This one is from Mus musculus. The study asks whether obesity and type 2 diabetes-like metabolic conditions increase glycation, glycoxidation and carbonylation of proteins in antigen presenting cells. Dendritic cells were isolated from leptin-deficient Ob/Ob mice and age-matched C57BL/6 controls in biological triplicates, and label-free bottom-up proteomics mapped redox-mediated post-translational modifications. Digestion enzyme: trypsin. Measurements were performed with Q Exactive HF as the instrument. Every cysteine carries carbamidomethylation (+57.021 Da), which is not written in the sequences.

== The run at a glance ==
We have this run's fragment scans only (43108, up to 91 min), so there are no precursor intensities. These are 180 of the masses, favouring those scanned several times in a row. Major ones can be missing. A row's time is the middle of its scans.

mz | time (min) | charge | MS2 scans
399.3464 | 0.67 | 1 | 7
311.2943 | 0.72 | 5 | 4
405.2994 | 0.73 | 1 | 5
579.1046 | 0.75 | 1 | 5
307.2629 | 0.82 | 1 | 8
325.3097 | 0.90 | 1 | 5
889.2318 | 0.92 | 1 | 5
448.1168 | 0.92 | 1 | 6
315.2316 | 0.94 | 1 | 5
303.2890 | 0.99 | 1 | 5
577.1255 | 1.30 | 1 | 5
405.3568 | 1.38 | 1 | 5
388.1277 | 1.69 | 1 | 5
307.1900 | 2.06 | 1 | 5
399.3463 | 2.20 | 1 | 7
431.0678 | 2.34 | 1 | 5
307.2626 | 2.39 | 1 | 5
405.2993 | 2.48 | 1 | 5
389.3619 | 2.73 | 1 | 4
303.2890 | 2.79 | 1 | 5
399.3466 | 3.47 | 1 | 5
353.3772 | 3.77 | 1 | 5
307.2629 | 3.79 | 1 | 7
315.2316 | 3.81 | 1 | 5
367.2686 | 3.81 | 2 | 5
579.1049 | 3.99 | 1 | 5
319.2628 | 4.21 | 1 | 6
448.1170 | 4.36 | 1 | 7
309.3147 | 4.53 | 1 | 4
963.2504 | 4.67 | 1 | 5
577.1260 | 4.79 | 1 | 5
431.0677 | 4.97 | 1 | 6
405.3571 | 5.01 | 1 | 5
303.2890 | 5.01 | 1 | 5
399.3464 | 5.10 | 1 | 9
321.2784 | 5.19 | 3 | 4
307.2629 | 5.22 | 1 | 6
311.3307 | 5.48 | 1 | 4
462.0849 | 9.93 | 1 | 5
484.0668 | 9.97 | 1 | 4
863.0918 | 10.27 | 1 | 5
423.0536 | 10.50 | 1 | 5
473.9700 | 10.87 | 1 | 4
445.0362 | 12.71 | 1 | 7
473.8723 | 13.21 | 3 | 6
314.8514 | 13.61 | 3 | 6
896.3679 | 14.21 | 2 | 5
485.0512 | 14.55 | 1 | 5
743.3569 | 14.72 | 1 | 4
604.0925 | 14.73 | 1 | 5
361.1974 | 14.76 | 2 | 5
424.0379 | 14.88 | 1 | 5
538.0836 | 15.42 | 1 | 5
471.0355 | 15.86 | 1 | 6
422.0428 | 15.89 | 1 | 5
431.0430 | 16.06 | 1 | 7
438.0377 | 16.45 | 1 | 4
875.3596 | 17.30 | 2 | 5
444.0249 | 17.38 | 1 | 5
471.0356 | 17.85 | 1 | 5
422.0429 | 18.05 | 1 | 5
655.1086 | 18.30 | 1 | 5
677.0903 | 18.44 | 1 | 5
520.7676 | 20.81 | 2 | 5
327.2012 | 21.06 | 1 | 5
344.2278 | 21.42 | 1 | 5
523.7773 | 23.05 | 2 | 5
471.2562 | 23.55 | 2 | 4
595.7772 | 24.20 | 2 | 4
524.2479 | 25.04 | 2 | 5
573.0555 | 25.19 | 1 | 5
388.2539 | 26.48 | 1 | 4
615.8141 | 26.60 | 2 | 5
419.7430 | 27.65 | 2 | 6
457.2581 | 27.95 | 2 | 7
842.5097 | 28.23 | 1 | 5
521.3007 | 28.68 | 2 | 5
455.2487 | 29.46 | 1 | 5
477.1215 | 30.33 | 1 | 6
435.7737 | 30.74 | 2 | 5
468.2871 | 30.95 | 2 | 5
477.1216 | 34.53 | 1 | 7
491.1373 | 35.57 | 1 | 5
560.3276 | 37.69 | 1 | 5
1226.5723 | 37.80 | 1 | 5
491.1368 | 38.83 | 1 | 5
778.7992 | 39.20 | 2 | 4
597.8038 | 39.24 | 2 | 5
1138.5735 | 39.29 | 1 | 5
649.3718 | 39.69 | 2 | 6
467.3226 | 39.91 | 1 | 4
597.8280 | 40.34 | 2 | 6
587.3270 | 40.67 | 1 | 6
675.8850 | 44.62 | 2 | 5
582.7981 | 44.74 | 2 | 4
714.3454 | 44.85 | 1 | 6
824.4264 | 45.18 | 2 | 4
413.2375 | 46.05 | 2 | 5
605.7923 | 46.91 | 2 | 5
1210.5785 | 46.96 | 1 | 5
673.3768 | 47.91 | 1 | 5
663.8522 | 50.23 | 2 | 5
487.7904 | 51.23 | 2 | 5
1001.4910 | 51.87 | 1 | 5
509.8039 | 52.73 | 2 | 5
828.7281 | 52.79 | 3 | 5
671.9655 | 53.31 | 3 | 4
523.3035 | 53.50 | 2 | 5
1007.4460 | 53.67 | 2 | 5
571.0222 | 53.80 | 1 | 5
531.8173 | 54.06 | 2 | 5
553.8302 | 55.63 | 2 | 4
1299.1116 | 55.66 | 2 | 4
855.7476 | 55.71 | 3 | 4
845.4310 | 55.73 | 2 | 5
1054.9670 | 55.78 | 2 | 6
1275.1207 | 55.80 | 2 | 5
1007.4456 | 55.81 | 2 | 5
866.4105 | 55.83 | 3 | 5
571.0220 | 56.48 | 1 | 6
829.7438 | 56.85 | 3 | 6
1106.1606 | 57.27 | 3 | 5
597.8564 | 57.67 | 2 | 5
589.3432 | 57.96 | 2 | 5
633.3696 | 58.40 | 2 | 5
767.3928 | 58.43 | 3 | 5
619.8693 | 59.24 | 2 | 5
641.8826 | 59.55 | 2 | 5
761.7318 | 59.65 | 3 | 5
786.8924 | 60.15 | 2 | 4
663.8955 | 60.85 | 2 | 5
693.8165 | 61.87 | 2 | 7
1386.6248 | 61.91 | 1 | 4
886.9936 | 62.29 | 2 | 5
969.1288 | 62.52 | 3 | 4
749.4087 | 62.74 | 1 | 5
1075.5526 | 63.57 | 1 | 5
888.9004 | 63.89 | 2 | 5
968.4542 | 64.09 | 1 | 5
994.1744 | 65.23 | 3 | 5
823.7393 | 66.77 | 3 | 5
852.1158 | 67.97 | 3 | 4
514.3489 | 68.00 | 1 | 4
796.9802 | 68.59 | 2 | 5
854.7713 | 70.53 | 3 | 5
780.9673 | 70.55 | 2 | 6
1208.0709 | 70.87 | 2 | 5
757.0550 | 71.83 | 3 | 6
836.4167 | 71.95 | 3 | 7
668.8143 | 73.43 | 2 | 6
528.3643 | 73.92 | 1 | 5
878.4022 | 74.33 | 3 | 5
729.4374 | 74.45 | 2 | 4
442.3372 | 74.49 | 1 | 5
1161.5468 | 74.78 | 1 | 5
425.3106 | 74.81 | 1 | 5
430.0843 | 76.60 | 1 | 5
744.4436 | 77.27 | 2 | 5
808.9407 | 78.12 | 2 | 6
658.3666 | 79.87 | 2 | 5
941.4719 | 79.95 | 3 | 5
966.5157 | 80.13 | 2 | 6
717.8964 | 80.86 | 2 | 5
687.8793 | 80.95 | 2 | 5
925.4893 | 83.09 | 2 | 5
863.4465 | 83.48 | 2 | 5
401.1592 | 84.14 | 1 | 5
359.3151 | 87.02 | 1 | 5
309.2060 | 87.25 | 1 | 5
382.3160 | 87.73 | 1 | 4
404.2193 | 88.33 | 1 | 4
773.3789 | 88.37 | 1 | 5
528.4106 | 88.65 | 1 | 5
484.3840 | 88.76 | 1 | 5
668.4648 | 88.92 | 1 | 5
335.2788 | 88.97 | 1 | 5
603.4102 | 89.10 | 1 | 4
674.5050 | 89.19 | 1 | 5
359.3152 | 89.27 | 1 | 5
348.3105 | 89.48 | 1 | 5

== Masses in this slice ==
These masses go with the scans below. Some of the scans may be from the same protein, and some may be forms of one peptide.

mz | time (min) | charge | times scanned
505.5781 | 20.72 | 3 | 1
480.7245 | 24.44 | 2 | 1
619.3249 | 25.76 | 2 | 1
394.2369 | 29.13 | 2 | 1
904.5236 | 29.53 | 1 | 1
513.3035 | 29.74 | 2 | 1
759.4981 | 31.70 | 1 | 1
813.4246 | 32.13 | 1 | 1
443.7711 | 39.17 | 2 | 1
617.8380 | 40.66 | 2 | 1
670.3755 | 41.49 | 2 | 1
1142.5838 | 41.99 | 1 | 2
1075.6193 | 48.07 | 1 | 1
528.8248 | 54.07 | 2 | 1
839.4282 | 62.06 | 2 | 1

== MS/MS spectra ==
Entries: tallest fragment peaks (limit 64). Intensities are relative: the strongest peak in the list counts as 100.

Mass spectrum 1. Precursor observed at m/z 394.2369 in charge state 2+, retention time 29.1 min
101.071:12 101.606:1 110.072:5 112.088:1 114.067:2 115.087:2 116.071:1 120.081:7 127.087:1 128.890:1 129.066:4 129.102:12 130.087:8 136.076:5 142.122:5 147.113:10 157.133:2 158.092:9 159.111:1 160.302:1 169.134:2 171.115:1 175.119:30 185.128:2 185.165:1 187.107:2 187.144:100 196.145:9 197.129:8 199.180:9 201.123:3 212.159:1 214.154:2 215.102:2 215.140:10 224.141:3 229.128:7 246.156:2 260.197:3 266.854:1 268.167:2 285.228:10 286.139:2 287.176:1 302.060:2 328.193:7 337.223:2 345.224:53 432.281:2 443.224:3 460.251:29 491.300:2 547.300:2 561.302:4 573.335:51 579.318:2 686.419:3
Suggested sequence: TLIDVAR [secure, 99%]
Protein: T-complex protein 1 subunit zeta (Cct6a, P80317)
Explained peaks:
| m/z | ion |
|---|---|
| 175.119 | y1 |
| 246.156 | y2 |
| 345.224 | y3 |
| 460.251 | y4 |
| 573.335 | y5 |
| 686.419 | y6 |
| 215.140 | b2 |
| 158.092 | y1-NH3 |
| 229.128 | y2-NH3 |
| 443.224 | y4-NH3 |
| 197.129 | b2-H2O |
| 187.144 | a2 |
| 171.115 | internal-VA |
| 187.107 | internal-DV-CO |
| 215.102 | internal-DV |
| 286.139 | internal-DVA |
| 112.088 | Imm-R-NH3 |

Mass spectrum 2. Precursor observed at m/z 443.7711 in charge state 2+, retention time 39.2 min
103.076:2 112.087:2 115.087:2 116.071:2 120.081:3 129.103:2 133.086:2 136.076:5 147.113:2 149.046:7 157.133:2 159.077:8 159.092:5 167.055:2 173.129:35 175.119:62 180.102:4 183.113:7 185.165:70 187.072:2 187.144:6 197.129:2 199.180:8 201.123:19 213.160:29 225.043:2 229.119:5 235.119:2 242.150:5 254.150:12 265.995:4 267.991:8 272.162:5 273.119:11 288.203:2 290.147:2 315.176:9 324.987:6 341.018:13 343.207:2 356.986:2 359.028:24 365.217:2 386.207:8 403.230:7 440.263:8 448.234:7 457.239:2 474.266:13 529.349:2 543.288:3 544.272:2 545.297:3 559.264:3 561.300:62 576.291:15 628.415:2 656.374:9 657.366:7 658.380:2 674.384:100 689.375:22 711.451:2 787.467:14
Suggested sequence: VLLSALDR [secure, 99%]
Protein: C-1-tetrahydrofolate synthase, cytoplasmic (Mthfd1, Q922D8)
Explained peaks:
| m/z | ion |
|---|---|
| 175.119 | y1 |
| 290.147 | y2 |
| 403.230 | y3 |
| 474.266 | y4 |
| 561.300 | y5 |
| 674.384 | y6 |
| 787.467 | y7 |
| 213.160 | b2 |
| 273.119 | y2-NH3 |
| 386.207 | y3-NH3 |
| 457.239 | y4-NH3 |
| 543.288 | y5-H2O |
| 544.272 | y5-NH3 |
| 656.374 | y6-H2O |
| 185.165 | a2 |
| 159.077 | internal-SA |
| 173.129 | internal-LS-CO |
| 183.113 | internal-LS-H2O |
| 201.123 | internal-LS |
| 229.119 | internal-LD |
| 254.150 | internal-LSA-H2O |
| 272.162 | internal-LSA |
| 112.087 | Imm-R-NH3 |

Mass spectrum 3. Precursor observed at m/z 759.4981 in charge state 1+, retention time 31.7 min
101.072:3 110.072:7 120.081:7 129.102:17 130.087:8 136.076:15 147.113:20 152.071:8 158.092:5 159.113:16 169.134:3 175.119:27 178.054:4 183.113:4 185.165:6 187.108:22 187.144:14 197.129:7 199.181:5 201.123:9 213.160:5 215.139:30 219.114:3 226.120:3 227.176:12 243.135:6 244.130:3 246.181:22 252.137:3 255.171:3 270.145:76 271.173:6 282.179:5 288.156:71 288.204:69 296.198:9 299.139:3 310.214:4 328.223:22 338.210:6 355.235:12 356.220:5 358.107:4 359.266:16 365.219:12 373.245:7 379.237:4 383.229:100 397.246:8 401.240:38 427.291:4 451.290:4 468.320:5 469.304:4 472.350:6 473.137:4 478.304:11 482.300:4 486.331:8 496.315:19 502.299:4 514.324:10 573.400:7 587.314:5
Suggested sequence: SVTLLVK [probable, 95%]
Protein: T-complex protein 1 subunit zeta (Cct6a, P80317) (or a close relative)
Explained peaks:
| m/z | ion |
|---|---|
| 147.113 | y1 |
| 246.181 | y2 |
| 359.266 | y3 |
| 472.350 | y4 |
| 573.400 | y5 |
| 187.108 | b2 |
| 288.156 | b3 |
| 401.240 | b4 |
| 514.324 | b5 |
| 129.102 | y1-H2O |
| 383.229 | b4-H2O |
| 496.315 | b5-H2O |
| 159.113 | a2 |
| 373.245 | a4 |
| 486.331 | a5 |
| 183.113 | internal-VT-H2O |
| 185.165 | internal-LV-CO |
| 187.144 | internal-TL-CO |
| 197.129 | internal-TL-H2O |
| 199.181 | internal-LL-CO |
| 201.123 | internal-VT |
| 213.160 | internal-LV |
| 215.139 | internal-TL |
| 227.176 | internal-LL |
| 310.214 | internal-TLL-H2O |
| 328.223 | internal-TLL |
| 427.291 | internal-VTLL |

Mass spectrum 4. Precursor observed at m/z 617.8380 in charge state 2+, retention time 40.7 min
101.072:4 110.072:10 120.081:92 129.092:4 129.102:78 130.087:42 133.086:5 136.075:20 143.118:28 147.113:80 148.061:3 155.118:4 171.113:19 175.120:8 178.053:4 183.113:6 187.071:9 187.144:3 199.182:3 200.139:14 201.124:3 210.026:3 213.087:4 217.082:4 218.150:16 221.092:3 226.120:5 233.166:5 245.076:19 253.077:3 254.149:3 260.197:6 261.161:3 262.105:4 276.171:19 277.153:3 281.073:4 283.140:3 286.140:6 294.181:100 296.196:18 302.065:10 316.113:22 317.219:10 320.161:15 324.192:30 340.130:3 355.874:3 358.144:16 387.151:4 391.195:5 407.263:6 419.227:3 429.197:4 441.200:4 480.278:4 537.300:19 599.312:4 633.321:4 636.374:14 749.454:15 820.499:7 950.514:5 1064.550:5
Suggested sequence: VADEALVGYVAK [secure, 99%]
Protein: Unconventional myosin-Ig (Myo1g, Q5SUA5)
Explained peaks:
| m/z | ion |
|---|---|
| 147.113 | y1 |
| 218.150 | y2 |
| 317.219 | y3 |
| 480.278 | y4 |
| 537.300 | y5 |
| 636.374 | y6 |
| 749.454 | y7 |
| 820.499 | y8 |
| 1064.550 | y10 |
| 171.113 | b2 |
| 286.140 | b3 |
| 599.312 | b6 |
| 129.102 | y1-H2O |
| 130.087 | y1-NH3 |
| 200.139 | y2-H2O |
| 201.124 | y2-NH3 |
| 143.118 | a2 |
| 316.113 | internal-ADE |
| 320.161 | internal-VGY |
| 387.151 | internal-ADEA |
| 391.195 | internal-GYVA |
| 419.227 | internal-VGYV |
| 429.197 | internal-DEAL |
| 136.075 | Imm-Y |

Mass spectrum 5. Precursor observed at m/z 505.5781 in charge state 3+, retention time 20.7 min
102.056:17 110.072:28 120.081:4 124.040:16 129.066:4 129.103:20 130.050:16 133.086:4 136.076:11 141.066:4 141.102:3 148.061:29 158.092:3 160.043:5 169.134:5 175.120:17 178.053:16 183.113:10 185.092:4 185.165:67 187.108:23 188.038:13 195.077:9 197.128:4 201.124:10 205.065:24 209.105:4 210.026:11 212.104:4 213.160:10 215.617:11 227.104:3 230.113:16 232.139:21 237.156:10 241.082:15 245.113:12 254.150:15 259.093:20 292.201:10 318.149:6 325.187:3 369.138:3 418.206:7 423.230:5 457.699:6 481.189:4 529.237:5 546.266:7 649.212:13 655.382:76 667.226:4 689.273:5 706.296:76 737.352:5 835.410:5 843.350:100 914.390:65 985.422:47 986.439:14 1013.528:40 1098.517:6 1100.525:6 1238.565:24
Suggested sequence: LVGM[Oxidation]LAAHCQGEGR [secure, 99%]
Protein: Unconventional myosin-Ig (Myo1g, Q5SUA5)
Explained peaks:
| m/z | ion |
|---|---|
| 175.120 | y1 |
| 232.139 | y2 |
| 418.206 | y4 |
| 546.266 | y5 |
| 706.296 | y6 |
| 843.350 | y7 |
| 914.390 | y8 |
| 457.699 | y8++ |
| 985.422 | y9 |
| 1098.517 | y10 |
| 213.160 | b2 |
| 158.092 | y1-NH3 |
| 529.237 | y5-NH3 |
| 689.273 | y6-NH3 |
| 1238.565 | y12-CH4SO |
| 185.165 | a2 |
| 205.065 | internal-GM[Oxidation] |
| 209.105 | internal-AH |
| 318.149 | internal-GM[Oxidation]L |
| 369.138 | internal-AHC |
| 102.056 | Imm-E |
| 110.072 | Imm-H |

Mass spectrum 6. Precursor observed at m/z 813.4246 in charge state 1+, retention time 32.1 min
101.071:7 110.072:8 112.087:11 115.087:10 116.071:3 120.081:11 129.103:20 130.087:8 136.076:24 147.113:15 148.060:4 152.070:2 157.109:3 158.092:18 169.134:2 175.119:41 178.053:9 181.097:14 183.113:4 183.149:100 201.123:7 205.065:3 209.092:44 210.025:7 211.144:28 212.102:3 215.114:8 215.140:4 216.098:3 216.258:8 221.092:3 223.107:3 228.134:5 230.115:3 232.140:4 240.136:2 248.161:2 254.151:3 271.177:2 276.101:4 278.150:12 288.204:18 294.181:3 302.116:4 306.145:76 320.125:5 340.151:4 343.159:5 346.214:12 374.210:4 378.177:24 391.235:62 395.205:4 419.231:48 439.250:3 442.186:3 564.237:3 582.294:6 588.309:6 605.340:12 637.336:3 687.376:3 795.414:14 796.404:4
Suggested sequence: [Gln->pyro-Glu]-QPPLYGR [secure, 99%]
Protein: Unconventional myosin-Ig (Myo1g, Q5SUA5) (or a close relative)
Explained peaks:
| m/z | ion |
|---|---|
| 175.119 | y1 |
| 232.140 | y2 |
| 395.205 | y3 |
| 605.340 | y5 |
| 209.092 | b2 |
| 306.145 | b3 |
| 419.231 | b4 |
| 582.294 | b5 |
| 157.109 | y1-H2O |
| 588.309 | y5-NH3 |
| 181.097 | a2 |
| 278.150 | a3 |
| 391.235 | a4 |
| 795.414 | p-H2O |
| 796.404 | p-NH3 |
| 374.210 | internal-PLY |
| 101.071 | Imm-Q |
| 112.087 | Imm-R-NH3 |
| 136.076 | Imm-Y |

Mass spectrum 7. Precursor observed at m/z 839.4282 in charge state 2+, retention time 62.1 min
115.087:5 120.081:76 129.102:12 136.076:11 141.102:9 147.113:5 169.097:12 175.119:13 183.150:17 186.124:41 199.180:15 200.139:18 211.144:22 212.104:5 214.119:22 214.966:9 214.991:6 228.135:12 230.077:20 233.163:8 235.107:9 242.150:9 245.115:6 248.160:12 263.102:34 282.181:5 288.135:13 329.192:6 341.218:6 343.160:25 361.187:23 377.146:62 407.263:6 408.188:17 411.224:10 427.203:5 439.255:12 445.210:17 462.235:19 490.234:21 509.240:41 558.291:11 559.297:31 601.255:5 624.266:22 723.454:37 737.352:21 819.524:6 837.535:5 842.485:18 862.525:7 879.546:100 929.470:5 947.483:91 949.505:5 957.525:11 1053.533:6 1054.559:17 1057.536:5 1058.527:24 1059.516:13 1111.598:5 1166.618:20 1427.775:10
Suggested sequence: FDNLLQPIIDTCTK [secure, 99%]
Protein: Calcium homeostasis endoplasmic reticulum protein (Cherp, Q8CGZ0)
Explained peaks:
| m/z | ion |
|---|---|
| 147.113 | y1 |
| 248.160 | y2 |
| 408.188 | y3 |
| 509.240 | y4 |
| 624.266 | y5 |
| 737.352 | y6 |
| 947.483 | y8 |
| 263.102 | b2 |
| 377.146 | b3 |
| 490.234 | b4 |
| 129.102 | y1-H2O |
| 929.470 | y8-H2O |
| 1057.536 | y9-H2O |
| 1058.527 | y9-NH3 |
| 235.107 | a2 |
| 462.235 | a4 |
| 341.218 | internal-NLL |
| 343.160 | internal-DNL |
| 439.255 | internal-PIID |
| 120.081 | Imm-F |

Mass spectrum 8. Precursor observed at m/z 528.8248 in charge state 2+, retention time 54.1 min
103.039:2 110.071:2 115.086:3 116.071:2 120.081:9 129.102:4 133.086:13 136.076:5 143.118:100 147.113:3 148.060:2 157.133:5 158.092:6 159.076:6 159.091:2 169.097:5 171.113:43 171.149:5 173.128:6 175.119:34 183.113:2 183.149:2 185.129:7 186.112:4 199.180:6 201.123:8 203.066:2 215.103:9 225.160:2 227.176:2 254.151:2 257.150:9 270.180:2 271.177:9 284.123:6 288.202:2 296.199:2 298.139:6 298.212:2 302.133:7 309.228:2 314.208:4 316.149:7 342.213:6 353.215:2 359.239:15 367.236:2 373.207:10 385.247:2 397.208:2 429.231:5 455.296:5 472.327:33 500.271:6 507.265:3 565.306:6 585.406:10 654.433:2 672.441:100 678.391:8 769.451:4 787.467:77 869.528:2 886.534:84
Suggested sequence: AVVDSILAIR [secure, 99%]
Protein: T-complex protein 1 subunit zeta (Cct6a, P80317)
Explained peaks:
| m/z | ion |
|---|---|
| 175.119 | y1 |
| 288.202 | y2 |
| 359.239 | y3 |
| 472.327 | y4 |
| 585.406 | y5 |
| 672.441 | y6 |
| 787.467 | y7 |
| 886.534 | y8 |
| 171.113 | b2 |
| 270.180 | b3 |
| 769.451 | b8 |
| 158.092 | y1-NH3 |
| 271.177 | y2-NH3 |
| 342.213 | y3-NH3 |
| 455.296 | y4-NH3 |
| 654.433 | y6-H2O |
| 143.118 | a2 |
| 157.133 | internal-LA-CO |
| 173.128 | internal-SI-CO |
| 183.113 | internal-SI-H2O |
| 185.129 | internal-LA |
| 199.180 | internal-IL-CO |
| 201.123 | internal-SI |
| 203.066 | internal-DS |
| 215.103 | internal-VD |
| 227.176 | internal-IL |
| 284.123 | internal-VDS-H2O |
| 296.199 | internal-SIL-H2O |
| 298.139 | internal-DSI-H2O |
| 298.212 | internal-ILA |
| 302.133 | internal-VDS |
| 314.208 | internal-SIL |
| 316.149 | internal-DSI |
| 385.247 | internal-SILA |
| 429.231 | internal-DSIL |

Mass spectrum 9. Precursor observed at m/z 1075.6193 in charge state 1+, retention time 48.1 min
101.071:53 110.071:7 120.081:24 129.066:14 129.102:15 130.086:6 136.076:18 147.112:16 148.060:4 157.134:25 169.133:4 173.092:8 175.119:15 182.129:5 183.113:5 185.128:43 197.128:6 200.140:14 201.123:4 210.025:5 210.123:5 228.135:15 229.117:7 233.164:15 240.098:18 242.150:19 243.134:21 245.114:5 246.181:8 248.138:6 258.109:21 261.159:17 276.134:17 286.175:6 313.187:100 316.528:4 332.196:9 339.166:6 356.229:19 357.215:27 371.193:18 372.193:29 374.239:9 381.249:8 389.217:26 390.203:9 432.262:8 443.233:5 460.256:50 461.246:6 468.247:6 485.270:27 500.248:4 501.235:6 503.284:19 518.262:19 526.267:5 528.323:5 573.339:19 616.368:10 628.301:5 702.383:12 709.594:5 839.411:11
Suggested sequence: ALQFLEQVK [secure, 99%]
Protein: T-complex protein 1 subunit zeta (Cct6a, P80317)
Explained peaks:
| m/z | ion |
|---|---|
| 147.112 | y1 |
| 246.181 | y2 |
| 374.239 | y3 |
| 503.284 | y4 |
| 616.368 | y5 |
| 185.128 | b2 |
| 313.187 | b3 |
| 460.256 | b4 |
| 573.339 | b5 |
| 702.383 | b6 |
| 129.102 | y1-H2O |
| 356.229 | y3-H2O |
| 485.270 | y4-H2O |
| 443.233 | b4-NH3 |
| 157.134 | a2 |
| 432.262 | a4 |
| 371.193 | internal-LEQ |
| 372.193 | internal-FLE-H2O |
| 389.217 | internal-LQF |
| 390.203 | internal-FLE |
| 518.262 | internal-QFLE |
| 101.071 | Imm-Q |
| 120.081 | Imm-F |

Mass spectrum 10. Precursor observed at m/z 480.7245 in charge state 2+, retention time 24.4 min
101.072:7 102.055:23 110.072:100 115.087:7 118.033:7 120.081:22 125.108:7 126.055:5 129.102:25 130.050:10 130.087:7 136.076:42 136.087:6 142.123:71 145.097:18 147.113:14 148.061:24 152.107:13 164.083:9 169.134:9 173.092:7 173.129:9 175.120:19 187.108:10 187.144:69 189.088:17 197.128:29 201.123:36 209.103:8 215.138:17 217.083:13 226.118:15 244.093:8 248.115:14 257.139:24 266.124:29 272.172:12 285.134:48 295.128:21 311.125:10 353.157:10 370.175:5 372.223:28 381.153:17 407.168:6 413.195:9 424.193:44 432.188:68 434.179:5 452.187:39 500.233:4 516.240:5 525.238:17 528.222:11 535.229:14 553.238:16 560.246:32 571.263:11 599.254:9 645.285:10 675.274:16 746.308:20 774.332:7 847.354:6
Suggested sequence: ITADGAHFE [secure, 99%]
Protein: Calcium homeostasis endoplasmic reticulum protein (Cherp, Q8CGZ0)
Explained peaks:
| m/z | ion |
|---|---|
| 148.061 | y1 |
| 295.128 | y2 |
| 432.188 | y3 |
| 560.246 | y5 |
| 675.274 | y6 |
| 746.308 | y7 |
| 847.354 | y8 |
| 215.138 | b2 |
| 130.050 | y1-H2O |
| 197.128 | b2-H2O |
| 187.144 | a2 |
| 244.093 | internal-ADG |
| 266.124 | internal-GAH |
| 381.153 | internal-DGAH |
| 413.195 | internal-GAHF |
| 102.055 | Imm-E |
| 110.072 | Imm-H |
| 120.081 | Imm-F |

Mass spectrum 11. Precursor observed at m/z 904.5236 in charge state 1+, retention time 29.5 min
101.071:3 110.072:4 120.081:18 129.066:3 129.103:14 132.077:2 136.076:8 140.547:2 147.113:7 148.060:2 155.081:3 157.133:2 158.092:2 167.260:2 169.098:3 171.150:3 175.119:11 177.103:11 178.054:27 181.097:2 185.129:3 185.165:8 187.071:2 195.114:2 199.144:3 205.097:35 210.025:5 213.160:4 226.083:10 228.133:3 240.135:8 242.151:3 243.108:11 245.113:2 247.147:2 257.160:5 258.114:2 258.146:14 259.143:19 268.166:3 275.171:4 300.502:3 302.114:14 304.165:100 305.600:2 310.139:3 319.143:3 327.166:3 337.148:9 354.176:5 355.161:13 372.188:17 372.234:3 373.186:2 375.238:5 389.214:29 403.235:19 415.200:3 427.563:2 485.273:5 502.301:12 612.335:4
Suggested sequence: GFVVINQK [secure, 99%]
Protein: T-complex protein 1 subunit zeta (Cct6a, P80317) (or a close relative)
Explained peaks:
| m/z | ion |
|---|---|
| 147.113 | y1 |
| 275.171 | y2 |
| 389.214 | y3 |
| 502.301 | y4 |
| 205.097 | b2 |
| 304.165 | b3 |
| 403.235 | b4 |
| 129.103 | y1-H2O |
| 257.160 | y2-H2O |
| 485.273 | y4-NH3 |
| 177.103 | a2 |
| 375.238 | a4 |
| 171.150 | internal-VV-CO |
| 185.165 | internal-VI-CO |
| 199.144 | internal-VV |
| 213.160 | internal-VI |
| 228.133 | internal-IN |
| 243.108 | internal-NQ |
| 247.147 | internal-FV |
| 101.071 | Imm-Q |
| 120.081 | Imm-F |

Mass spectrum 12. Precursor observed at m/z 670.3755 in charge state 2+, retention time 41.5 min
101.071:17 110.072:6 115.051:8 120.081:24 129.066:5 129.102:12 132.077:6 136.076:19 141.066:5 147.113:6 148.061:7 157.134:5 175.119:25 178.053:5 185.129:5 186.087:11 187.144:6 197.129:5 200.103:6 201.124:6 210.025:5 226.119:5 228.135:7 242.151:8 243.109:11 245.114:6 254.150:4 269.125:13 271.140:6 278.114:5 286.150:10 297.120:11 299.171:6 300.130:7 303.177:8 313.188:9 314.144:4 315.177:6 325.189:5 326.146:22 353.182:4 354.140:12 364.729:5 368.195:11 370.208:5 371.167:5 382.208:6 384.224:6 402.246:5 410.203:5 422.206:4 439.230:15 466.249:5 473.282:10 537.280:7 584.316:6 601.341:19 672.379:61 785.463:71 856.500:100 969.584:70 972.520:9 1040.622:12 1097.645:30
Suggested sequence: GGQGALALAQAVQR [secure, 99%]
Protein: C-1-tetrahydrofolate synthase, cytoplasmic (Mthfd1, Q922D8)
Explained peaks:
| m/z | ion |
|---|---|
| 175.119 | y1 |
| 303.177 | y2 |
| 402.246 | y3 |
| 473.282 | y4 |
| 601.341 | y5 |
| 672.379 | y6 |
| 785.463 | y7 |
| 856.500 | y8 |
| 969.584 | y9 |
| 1040.622 | y10 |
| 1097.645 | y11 |
| 115.051 | b2 |
| 243.109 | b3 |
| 300.130 | b4 |
| 371.167 | b5 |
| 286.150 | y2-NH3 |
| 584.316 | y5-NH3 |
| 354.140 | b5-NH3 |
| 537.280 | b7-H2O |
| 129.066 | internal-GA |
| 157.134 | internal-AL-CO |
| 185.129 | internal-AL |
| 186.087 | internal-GQ |
| 200.103 | internal-AQ |
| 228.135 | internal-VQ |
| 242.151 | internal-GAL |
| 271.140 | internal-AQA |
| 299.171 | internal-QAV |
| 313.188 | internal-LAQ |
| 314.144 | internal-GQGA |
| 370.208 | internal-QGAL |
| 384.224 | internal-ALAQ |
| 101.071 | Imm-Q |

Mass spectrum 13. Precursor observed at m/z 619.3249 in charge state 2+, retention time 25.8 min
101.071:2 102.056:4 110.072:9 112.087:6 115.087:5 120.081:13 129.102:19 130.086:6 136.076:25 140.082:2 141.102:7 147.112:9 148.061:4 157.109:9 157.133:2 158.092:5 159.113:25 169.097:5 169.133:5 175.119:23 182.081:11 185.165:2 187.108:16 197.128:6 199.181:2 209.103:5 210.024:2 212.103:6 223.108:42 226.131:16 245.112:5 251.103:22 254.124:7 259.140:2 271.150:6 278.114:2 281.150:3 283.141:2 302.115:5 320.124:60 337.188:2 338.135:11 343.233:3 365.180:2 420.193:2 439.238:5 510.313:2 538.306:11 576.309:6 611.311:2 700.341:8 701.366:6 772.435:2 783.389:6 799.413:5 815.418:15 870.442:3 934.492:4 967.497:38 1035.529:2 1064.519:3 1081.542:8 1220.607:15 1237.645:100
Suggested sequence: RNPAVYNFTR [secure, 99%]
Protein: Unconventional myosin-Ig (Myo1g, Q5SUA5)
Explained peaks:
| m/z | ion |
|---|---|
| 175.119 | y1 |
| 700.341 | y5 |
| 799.413 | y6 |
| 870.442 | y7 |
| 967.497 | y8 |
| 1081.542 | y9 |
| 271.150 | b2 |
| 439.238 | b4 |
| 538.306 | b5 |
| 701.366 | b6 |
| 815.418 | b7 |
| 157.109 | y1-H2O |
| 158.092 | y1-NH3 |
| 259.140 | y2-NH3 |
| 1064.519 | y9-NH3 |
| 254.124 | b2-NH3 |
| 510.313 | a5 |
| 1237.645 | p |
| 283.141 | internal-NPA |
| 112.087 | Imm-R-NH3 |
| 120.081 | Imm-F |
| 136.076 | Imm-Y |

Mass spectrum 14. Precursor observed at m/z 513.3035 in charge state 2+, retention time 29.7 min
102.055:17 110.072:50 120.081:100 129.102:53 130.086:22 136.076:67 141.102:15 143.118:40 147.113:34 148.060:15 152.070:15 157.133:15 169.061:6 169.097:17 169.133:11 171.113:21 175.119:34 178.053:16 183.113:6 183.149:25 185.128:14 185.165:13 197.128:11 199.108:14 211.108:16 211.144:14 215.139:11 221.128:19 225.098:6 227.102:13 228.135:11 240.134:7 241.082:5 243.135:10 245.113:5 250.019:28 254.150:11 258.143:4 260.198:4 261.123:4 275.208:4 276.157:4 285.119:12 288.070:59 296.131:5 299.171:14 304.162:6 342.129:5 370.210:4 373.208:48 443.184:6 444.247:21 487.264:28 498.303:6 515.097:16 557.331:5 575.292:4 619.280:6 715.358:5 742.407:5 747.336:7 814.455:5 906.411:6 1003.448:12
Suggested sequence: AVINAIAPEK [secure, 99%]
Protein: C-1-tetrahydrofolate synthase, cytoplasmic (Mthfd1, Q922D8)
Explained peaks:
| m/z | ion |
|---|---|
| 147.113 | y1 |
| 276.157 | y2 |
| 373.208 | y3 |
| 444.247 | y4 |
| 557.331 | y5 |
| 742.407 | y7 |
| 171.113 | b2 |
| 129.102 | y1-H2O |
| 130.086 | y1-NH3 |
| 258.143 | y2-H2O |
| 143.118 | a2 |
| 102.055 | Imm-E |

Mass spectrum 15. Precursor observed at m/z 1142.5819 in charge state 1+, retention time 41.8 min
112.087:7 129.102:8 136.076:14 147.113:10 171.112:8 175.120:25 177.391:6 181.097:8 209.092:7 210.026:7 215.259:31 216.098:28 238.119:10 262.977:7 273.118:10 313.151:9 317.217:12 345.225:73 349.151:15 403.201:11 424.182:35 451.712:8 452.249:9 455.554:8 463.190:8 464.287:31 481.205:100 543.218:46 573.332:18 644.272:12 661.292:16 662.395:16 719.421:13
Suggested sequence: [Gln->pyro-Glu]-QPSQGPTFGIK [secure, 99%]
Protein: C-1-tetrahydrofolate synthase, cytoplasmic (Mthfd1, Q922D8)
Explained peaks:
| m/z | ion |
|---|---|
| 147.113 | y1 |
| 317.217 | y3 |
| 464.287 | y4 |
| 662.395 | y6 |
| 209.092 | b2 |
| 424.182 | b4 |
| 481.205 | b5 |
| 129.102 | y1-H2O |
| 463.190 | b5-H2O |
| 661.292 | b7-H2O |
| 181.097 | a2 |
| 171.112 | internal-GI |
| 216.098 | internal-SQ |
| 273.118 | internal-SQG |
| 313.151 | internal-PSQ |
| 403.201 | internal-GPTF |

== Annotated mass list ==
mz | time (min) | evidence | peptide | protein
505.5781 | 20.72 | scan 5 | LVGM[Oxidation]LAAHCQGEGR | Myo1g
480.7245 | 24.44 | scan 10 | ITADGAHFE | Cherp
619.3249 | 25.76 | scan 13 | RNPAVYNFTR | Myo1g
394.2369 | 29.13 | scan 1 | TLIDVAR | Cct6a
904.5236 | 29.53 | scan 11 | GFVVINQK | Cct6a (or a close relative)
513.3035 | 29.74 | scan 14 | AVINAIAPEK | Mthfd1
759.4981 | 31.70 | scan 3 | SVTLLVK | Cct6a (or a close relative)
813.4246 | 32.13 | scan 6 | [Gln->pyro-Glu]-QPPLYGR | Myo1g (or a close relative)
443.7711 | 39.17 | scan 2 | VLLSALDR | Mthfd1
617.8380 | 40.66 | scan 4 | VADEALVGYVAK | Myo1g
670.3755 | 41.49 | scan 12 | GGQGALALAQAVQR | Mthfd1
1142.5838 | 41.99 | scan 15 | [Gln->pyro-Glu]-QPSQGPTFGIK | Mthfd1
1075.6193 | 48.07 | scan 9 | ALQFLEQVK | Cct6a
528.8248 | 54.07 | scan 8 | AVVDSILAIR | Cct6a
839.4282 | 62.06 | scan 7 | FDNLLQPIIDTCTK | Cherp

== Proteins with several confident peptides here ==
- Scans 1, 3, 8, 9 and 11: 5 peptides of T-complex protein 1 subunit zeta (Cct6a, P80317). These scans cover residues 130-138, 147-153, 171-180, 288-295 and 371-377 of its 531 residues. 2 of the peptides could also come from a close relative.
- Scans 2, 12, 14 and 15: 4 peptides of C-1-tetrahydrofolate synthase, cytoplasmic (Mthfd1, Q922D8). These scans cover residues 113-122, 355-362, 411-421 and 791-804 of its 935 residues.
- Scans 4, 5, 6 and 13: 4 peptides of Unconventional myosin-Ig (Myo1g, Q5SUA5). These scans cover residues 229-238, 308-319, 770-776 and 963-976 of its 1024 residues. 1 of the peptides could also come from a close relative.
- Scans 7 and 10: 2 peptides of Calcium homeostasis endoplasmic reticulum protein (Cherp, Q8CGZ0). These scans cover residues 157-170 and 201-209 of its 936 residues.